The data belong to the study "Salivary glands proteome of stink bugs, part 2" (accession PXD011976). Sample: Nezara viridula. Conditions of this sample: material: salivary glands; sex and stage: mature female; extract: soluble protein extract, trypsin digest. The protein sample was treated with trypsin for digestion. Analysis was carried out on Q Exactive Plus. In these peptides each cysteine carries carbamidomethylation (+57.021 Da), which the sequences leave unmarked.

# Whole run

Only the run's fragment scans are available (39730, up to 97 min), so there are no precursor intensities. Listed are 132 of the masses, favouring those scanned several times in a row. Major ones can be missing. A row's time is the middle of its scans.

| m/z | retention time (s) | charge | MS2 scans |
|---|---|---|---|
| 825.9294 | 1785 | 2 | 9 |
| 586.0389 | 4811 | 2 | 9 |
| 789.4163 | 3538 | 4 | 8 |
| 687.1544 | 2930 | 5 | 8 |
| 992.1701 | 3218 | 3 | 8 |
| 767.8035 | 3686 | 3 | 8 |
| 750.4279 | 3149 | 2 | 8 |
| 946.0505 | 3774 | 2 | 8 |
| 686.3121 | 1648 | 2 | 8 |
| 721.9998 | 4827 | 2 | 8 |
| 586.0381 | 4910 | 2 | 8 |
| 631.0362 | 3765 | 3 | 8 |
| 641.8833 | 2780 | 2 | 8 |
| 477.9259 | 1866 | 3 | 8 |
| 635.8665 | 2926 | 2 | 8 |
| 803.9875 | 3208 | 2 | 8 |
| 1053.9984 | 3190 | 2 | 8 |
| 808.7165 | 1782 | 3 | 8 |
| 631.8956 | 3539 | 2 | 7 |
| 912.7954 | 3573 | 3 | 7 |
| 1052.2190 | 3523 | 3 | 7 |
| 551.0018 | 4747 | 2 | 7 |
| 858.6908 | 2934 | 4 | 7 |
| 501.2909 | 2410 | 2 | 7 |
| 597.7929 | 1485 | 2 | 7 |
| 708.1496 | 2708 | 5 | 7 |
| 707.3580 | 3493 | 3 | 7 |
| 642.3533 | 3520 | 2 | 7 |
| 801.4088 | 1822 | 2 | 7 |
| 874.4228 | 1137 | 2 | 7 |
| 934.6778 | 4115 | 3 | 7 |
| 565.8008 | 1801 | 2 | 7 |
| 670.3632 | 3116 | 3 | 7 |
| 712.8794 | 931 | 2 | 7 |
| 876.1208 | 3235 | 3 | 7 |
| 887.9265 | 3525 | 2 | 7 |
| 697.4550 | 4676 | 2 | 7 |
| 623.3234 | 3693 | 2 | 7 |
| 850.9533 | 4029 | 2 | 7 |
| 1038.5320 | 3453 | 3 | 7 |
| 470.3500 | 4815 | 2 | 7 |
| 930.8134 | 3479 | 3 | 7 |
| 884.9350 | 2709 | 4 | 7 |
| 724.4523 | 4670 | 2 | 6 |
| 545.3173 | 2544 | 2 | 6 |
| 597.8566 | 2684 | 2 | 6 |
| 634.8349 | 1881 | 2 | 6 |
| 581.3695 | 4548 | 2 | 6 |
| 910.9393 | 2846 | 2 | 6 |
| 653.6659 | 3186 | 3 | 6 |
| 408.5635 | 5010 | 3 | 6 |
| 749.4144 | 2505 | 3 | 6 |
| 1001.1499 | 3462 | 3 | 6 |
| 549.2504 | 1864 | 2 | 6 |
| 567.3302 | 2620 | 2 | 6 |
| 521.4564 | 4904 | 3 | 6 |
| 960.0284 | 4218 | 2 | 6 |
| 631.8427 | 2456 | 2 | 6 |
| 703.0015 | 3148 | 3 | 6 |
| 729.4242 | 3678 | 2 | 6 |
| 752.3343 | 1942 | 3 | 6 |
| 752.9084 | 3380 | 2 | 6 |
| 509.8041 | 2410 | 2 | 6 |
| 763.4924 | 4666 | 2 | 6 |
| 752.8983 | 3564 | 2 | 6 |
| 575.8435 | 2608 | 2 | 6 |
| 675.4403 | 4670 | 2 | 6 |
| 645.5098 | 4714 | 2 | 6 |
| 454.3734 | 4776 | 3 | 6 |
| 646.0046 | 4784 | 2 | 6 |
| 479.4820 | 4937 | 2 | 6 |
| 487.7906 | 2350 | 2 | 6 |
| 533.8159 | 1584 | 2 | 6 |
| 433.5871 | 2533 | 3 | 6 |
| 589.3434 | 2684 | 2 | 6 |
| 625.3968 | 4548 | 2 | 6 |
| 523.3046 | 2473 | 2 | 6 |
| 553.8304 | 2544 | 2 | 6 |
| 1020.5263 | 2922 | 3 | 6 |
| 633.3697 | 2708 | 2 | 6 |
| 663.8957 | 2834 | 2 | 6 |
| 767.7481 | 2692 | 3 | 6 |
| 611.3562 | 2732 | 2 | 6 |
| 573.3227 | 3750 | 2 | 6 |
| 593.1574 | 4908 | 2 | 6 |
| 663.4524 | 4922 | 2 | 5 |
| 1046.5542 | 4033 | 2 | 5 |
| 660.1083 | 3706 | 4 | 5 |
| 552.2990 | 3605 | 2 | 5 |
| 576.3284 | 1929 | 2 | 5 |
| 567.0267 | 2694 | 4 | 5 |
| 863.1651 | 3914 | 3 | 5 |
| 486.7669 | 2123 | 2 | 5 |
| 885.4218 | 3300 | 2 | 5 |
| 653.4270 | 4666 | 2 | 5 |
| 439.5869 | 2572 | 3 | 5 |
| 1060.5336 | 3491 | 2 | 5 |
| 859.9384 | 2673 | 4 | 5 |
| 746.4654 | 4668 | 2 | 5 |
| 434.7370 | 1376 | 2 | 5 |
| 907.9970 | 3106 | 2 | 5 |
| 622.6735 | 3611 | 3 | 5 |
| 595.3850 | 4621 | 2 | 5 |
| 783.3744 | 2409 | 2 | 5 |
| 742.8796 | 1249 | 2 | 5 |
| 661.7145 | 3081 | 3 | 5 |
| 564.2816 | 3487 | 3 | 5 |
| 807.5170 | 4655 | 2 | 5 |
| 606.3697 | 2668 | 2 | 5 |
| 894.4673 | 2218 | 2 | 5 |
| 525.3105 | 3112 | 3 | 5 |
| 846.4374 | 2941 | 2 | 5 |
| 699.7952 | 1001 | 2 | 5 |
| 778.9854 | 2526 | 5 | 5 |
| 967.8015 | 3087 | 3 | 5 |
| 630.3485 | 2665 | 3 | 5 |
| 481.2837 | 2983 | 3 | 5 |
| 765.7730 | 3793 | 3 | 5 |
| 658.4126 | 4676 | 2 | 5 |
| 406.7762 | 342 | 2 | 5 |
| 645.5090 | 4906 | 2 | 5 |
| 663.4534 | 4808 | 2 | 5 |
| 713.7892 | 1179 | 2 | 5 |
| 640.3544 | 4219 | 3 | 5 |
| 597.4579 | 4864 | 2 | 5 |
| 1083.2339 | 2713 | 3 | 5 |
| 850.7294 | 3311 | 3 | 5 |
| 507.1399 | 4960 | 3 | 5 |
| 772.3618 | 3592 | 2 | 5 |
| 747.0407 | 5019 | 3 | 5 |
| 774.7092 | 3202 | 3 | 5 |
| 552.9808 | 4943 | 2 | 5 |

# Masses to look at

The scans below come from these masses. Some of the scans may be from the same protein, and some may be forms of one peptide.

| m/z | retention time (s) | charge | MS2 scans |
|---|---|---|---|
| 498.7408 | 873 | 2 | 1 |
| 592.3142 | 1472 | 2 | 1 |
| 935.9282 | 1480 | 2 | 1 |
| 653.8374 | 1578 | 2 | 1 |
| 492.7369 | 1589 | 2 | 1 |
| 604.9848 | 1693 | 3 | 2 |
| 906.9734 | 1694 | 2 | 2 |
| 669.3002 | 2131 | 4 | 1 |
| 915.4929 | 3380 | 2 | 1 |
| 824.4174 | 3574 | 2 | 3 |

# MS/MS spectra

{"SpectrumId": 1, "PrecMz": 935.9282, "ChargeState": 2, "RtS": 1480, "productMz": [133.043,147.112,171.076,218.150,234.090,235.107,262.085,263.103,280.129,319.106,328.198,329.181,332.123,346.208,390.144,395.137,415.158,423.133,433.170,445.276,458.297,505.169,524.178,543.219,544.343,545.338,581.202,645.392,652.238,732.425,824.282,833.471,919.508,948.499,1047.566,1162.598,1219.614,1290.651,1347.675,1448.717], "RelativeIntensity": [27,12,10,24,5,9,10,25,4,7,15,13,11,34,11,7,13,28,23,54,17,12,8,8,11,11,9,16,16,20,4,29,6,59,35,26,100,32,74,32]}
Sequence: FDCTGAGDVDTSTVVQAK
ID confidence: high
Not ruled out: none found
Peaks accounted for:
133.043 immonium C(cam)
147.112 y1
218.150 y2
234.090 internal CT-CO
235.107 a2
262.085 internal CT
263.103 b2
319.106 internal CTG
328.198 y3-H2O
329.181 y3-NH3
346.208 y3
390.144 internal CTGA
395.137 a3
423.133 b3
445.276 y4
524.178 b4
544.343 y5
581.202 b5
645.392 y6
652.238 b6
732.425 y7
824.282 b8
833.471 y8
948.499 y9
1047.566 y10
1162.598 y11
1219.614 y12
1290.651 y13
1347.675 y14
1448.717 y15

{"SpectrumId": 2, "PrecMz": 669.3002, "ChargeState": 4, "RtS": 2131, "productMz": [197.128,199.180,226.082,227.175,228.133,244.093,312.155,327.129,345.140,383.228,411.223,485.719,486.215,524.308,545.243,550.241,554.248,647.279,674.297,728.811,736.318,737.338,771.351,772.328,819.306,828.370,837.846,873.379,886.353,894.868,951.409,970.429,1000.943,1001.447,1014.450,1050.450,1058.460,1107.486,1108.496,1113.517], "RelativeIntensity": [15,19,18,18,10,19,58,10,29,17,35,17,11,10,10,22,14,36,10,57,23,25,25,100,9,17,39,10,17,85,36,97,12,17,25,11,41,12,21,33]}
Sequence: SSSTPVDVINMSYGEHPHWACSGR
ID confidence: high
Not ruled out: none found
Peaks accounted for:
197.128 internal PV
228.133 internal IN
244.093 b3-H2O
312.155 internal PVD
345.140 b4-H2O
411.223 internal PVDV
485.719 y8(2+)
486.215 y12(3+)
524.308 internal PVDVI
545.243 y9-H2O(2+)
550.241 y5
554.248 y9(2+)
647.279 y11(2+)
674.297 b7
728.811 y12(2+)
736.318 y6
771.351 y20(3+)
772.328 y13(2+)
837.846 y14(2+)
873.379 y7
886.353 y15-NH3(2+)
894.868 y15(2+)
951.409 y16(2+)
970.429 y8
1000.943 y17(2+)
1001.447 y17(2+)+i
1058.460 y18(2+)
1107.486 y9
1113.517 b11-H2O

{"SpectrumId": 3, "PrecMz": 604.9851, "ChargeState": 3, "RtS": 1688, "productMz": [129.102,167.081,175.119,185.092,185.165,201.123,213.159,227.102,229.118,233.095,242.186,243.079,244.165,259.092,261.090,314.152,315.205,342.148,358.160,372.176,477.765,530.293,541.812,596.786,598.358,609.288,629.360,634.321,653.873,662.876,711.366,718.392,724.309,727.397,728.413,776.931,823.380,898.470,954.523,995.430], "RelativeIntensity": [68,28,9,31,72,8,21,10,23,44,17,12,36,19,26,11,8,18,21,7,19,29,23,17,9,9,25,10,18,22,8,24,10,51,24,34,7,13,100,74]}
Sequence: EMVEELKPEVVSQAPK
ID confidence: high
Not ruled out: none found
Peaks accounted for:
129.102 y1-H2O
201.123 internal VE-CO
227.102 internal PE
229.118 internal VE
233.095 a2
242.186 internal LK
243.079 b2-H2O
244.165 y2
259.092 internal EE
261.090 b2
315.205 y3
342.148 b3-H2O
358.160 internal VEE
372.176 internal EEL
477.765 y9(2+)
530.293 y5
541.812 y10(2+)
598.358 y11(2+)
629.360 y6
653.873 y12-H2O(2+)
662.876 y12(2+)
718.392 y13-H2O(2+)
727.397 y13(2+)
776.931 y14(2+)
954.523 y9

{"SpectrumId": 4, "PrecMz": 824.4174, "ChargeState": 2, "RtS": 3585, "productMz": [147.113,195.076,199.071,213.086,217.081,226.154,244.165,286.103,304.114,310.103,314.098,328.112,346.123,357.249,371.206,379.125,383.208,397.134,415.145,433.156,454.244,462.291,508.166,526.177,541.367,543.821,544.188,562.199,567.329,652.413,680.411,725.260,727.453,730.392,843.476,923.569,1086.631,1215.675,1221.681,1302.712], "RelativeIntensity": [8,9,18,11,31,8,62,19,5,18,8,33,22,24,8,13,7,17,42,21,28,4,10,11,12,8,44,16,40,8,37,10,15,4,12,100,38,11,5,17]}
Sequence: (+42.01)-STDSEYPVWALLPK
ID confidence: high
Not ruled out: none found
Peaks accounted for:
147.113 y1
199.071 internal TD-H2O
213.086 b2-H2O
217.081 internal TD
226.154 y2-H2O
244.165 y2
286.103 internal TDS-H2O
304.114 internal TDS
328.112 b3-H2O
346.123 b3
357.249 y3
371.206 internal WAL
383.208 internal PVW
415.145 b4-H2O
433.156 b4
454.244 internal PVWA
462.291 y8(2+)
541.367 y5
543.821 y9(2+)
544.188 b5-H2O
562.199 b5
567.329 internal PVWAL
680.411 internal PVWALL
725.260 b6
727.453 y6
923.569 y8
1086.631 y9
1215.675 y10
1302.712 y11

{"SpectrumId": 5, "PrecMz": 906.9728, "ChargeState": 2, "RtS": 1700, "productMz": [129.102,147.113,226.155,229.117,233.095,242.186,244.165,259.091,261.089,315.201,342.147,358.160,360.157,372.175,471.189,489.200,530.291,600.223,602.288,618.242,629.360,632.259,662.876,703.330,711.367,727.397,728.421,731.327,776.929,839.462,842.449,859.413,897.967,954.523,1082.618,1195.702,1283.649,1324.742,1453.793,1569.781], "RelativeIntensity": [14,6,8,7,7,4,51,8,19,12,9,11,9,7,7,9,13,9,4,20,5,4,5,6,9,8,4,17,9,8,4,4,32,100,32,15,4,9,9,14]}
The same neutral mass as scan 3, at another charge and at about the same time. Shared peaks include that scan's y2, y3, y5, y6, y9, y12(2+), y13(2+) and y14(2+).
Sequence: EMVEELKPEVVSQAPK
ID confidence: high
Not ruled out: none found
Peaks accounted for:
129.102 y1-H2O
147.113 y1
226.155 y2-H2O
229.117 internal VE
233.095 a2
242.186 internal LK
244.165 y2
259.091 internal EE
261.089 b2
315.201 y3
342.147 b3-H2O
358.160 internal VEE
360.157 b3
372.175 internal EEL
471.189 b4-H2O
489.200 b4
530.291 y5
618.242 b5
629.360 y6
662.876 y12(2+)
703.330 a6
727.397 y13(2+)
731.327 b6
776.929 y14(2+)
839.462 y8-H2O
842.449 y15(2+)
859.413 b7
897.967 prec-H2O(2+)
954.523 y9
1082.618 y10
1195.702 y11
1283.649 b11
1324.742 y12
1453.793 y13
1569.781 b14

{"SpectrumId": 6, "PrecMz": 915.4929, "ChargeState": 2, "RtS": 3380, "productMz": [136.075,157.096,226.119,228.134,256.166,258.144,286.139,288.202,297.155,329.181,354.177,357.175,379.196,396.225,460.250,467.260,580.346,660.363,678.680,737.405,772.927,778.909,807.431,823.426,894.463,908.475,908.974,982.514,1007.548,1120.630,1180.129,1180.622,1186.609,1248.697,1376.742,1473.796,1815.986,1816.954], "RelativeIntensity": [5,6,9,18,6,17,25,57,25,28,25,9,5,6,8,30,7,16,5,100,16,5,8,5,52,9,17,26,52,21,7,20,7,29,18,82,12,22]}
Sequence: N(+0.98)GIAPGAQIISFSIGDIR
ID confidence: fairly high
Not ruled out: none found
Peaks accounted for:
226.119 internal APG
258.144 a3
286.139 b3
288.202 y2
297.155 internal APGA
329.181 a4
354.177 internal PGAQ
357.175 b4
460.250 y4
467.260 internal PGAQI
580.346 internal PGAQII
660.363 y6
737.405 y14(2+)
772.927 y15(2+)
807.431 y7
823.426 b9
894.463 y8
1007.548 y9
1120.630 y10
1248.697 y11
1376.742 y13
1473.796 y14

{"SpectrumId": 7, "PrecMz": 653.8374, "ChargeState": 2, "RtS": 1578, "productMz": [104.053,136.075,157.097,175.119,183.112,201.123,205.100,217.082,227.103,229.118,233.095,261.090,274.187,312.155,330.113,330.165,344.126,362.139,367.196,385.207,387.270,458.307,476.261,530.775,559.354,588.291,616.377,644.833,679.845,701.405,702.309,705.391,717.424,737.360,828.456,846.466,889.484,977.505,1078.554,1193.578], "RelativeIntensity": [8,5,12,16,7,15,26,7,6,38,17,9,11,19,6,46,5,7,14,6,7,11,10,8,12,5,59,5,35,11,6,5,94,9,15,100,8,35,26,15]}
Sequence: LDTMETGTAIVR
ID confidence: high
Not ruled out: none found
Peaks accounted for:
104.053 immonium M
175.119 y1
201.123 a2
205.100 internal TM-CO
217.082 internal DT
229.118 b2
233.095 internal TM
261.090 internal ME
274.187 y2
312.155 b3-H2O
330.165 b3
344.126 internal TME-H2O
362.139 internal TME
387.270 y3
458.307 y4
530.775 y10-H2O(2+)
559.354 y5
588.291 y11-H2O(2+)
616.377 y6
644.833 prec-H2O(2+)
717.424 y7
828.456 y8-H2O
846.466 y8
977.505 y9
1078.554 y10
1193.578 y11

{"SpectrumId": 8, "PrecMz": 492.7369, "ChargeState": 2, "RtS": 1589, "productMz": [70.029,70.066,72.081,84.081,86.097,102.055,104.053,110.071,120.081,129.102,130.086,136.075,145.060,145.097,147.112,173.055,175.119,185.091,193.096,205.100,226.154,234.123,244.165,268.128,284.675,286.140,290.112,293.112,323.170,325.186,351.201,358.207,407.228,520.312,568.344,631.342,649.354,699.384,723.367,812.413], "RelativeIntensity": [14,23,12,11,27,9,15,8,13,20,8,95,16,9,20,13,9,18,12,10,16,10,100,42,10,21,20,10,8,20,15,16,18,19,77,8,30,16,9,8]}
Sequence: N(+0.98)GYELYPK
ID confidence: high
Not ruled out: none found
Peaks accounted for:
70.066 immonium P
84.081 immonium K-NH3
86.097 immonium L/I
102.055 immonium E
129.102 y1-H2O
130.086 y1-NH3
136.075 immonium Y
145.060 a2
147.112 y1
173.055 b2
226.154 y2-H2O
244.165 y2
293.112 internal YE
407.228 y3
520.312 y4
631.342 y5-H2O
649.354 y5
812.413 y6

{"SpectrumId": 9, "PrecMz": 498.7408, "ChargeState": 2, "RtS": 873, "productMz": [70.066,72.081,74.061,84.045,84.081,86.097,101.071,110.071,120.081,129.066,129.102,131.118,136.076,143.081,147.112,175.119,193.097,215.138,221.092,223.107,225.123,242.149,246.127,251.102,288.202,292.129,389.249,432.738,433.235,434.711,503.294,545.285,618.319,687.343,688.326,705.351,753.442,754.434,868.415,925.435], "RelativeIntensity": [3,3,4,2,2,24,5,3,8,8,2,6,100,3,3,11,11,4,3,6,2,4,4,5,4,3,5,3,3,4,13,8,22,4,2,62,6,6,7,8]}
Sequence: AGYSDNTIR
ID confidence: high
Not ruled out: none found
Peaks accounted for:
74.061 immonium T
86.097 immonium L/I
101.071 a2
129.066 b2
136.076 immonium Y
175.119 y1
193.097 internal GY-CO
215.138 internal TI
221.092 internal GY
223.107 internal YS-CO
251.102 internal YS
288.202 y2
292.129 b3
389.249 y3
434.711 y7(2+)
503.294 y4
618.319 y5
687.343 y6-H2O
688.326 y6-NH3
705.351 y6
868.415 y7
925.435 y8

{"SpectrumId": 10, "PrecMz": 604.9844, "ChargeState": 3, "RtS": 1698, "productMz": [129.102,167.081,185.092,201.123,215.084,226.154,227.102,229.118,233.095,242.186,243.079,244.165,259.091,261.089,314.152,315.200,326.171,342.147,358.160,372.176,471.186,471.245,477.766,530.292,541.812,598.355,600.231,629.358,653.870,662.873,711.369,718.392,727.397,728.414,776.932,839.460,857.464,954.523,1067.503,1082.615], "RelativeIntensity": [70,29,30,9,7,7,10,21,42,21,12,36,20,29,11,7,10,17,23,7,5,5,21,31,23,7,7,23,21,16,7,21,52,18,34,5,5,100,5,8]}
Same neutral mass as scan 5, at another charge and at about the same time. The peaks in common include scan 5's y3, y5, y6, y9, y10, y12(2+), y13(2+) and y14(2+).
Sequence: EMVEELKPEVVSQAPK
ID confidence: high
Not ruled out: none found
Peaks accounted for:
129.102 y1-H2O
201.123 internal VE-CO
226.154 y2-H2O
227.102 internal PE
229.118 internal VE
233.095 a2
242.186 internal LK
243.079 b2-H2O
244.165 y2
259.091 internal EE
261.089 b2
315.200 y3
326.171 internal PEV
342.147 b3-H2O
358.160 internal VEE
372.176 internal EEL
471.186 b4-H2O
471.245 internal VEEL
477.766 y9(2+)
530.292 y5
541.812 y10(2+)
598.355 y11(2+)
600.231 b5-H2O
629.358 y6
653.870 y12-H2O(2+)
662.873 y12(2+)
718.392 y13-H2O(2+)
727.397 y13(2+)
776.932 y14(2+)
839.460 y8-H2O
857.464 y8
954.523 y9
1067.503 b9-H2O
1082.615 y10

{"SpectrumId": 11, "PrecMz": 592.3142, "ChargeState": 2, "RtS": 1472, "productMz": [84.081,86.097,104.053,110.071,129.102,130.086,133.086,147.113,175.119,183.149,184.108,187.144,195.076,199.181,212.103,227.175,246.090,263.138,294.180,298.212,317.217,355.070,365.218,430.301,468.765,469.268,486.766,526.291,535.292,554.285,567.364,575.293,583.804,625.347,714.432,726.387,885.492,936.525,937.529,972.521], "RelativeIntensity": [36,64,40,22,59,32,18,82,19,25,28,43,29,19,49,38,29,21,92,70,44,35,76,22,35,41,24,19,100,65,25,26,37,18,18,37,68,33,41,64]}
Sequence: NPSGNFHIGIK
ID confidence: high
Not ruled out: none found
Peaks accounted for:
84.081 immonium K-NH3
86.097 immonium L/I
110.071 immonium H
129.102 y1-H2O
130.086 y1-NH3
147.113 y1
184.108 a2
195.076 b2-NH3
212.103 b2
317.217 y3
430.301 y4
486.766 y9(2+)
526.291 y10-H2O(2+)
535.292 y10(2+)
567.364 y5
583.804 prec-NH3(2+)
714.432 y6
885.492 y8
972.521 y9

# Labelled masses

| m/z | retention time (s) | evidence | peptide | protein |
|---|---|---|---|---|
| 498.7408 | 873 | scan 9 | AGYSDNTIR | Small ribosomal subunit protein RACK1 (A0A9P0HEB6) |
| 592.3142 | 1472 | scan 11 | NPSGNFHIGIK | Tripeptidyl-peptidase 2 (A0A9P0HEE7) |
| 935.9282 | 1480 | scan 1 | FDCTGAGDVDTSTVVQAK | Tripeptidyl-peptidase 2 (A0A9P0HEE7) |
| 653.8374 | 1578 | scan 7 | LDTMETGTAIVR | Tripeptidyl-peptidase 2 (A0A9P0HEE7) |
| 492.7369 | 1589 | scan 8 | N(+0.98)GYELYPK | Tripeptidyl-peptidase 2 (A0A9P0HEE7) |
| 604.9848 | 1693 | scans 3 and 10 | EMVEELKPEVVSQAPK | Small ribosomal subunit protein RACK1 (A0A9P0HEB6) |
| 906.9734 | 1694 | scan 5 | EMVEELKPEVVSQAPK | Small ribosomal subunit protein RACK1 (A0A9P0HEB6) |
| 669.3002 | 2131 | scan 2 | SSSTPVDVINMSYGEHPHWACSGR | Tripeptidyl-peptidase 2 (A0A9P0HEE7) |
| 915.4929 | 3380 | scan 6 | N(+0.98)GIAPGAQIISFSIGDIR | Tripeptidyl-peptidase 2 (A0A9P0HEE7) |
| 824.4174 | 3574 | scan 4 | (+42.01)-STDSEYPVWALLPK | Tripeptidyl-peptidase 2 (A0A9P0HEE7) |

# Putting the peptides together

- Scans 1, 2, 4, 6, 7, 8 and 11: 7 peptides of Tripeptidyl-peptidase 2 (NEZAVI_LOCUS9684, A0A9P0HEE7). These scans cover residues 73-86, 136-153, 173-191, 354-383 and 393-416 of its 1336 residues.
- Scans 3, 5, 9 and 10: 2 peptides of Small ribosomal subunit protein RACK1 (NEZAVI_LOCUS9670, A0A9P0HEB6). These scans cover residues 265-280 and 300-308 of its 317 residues.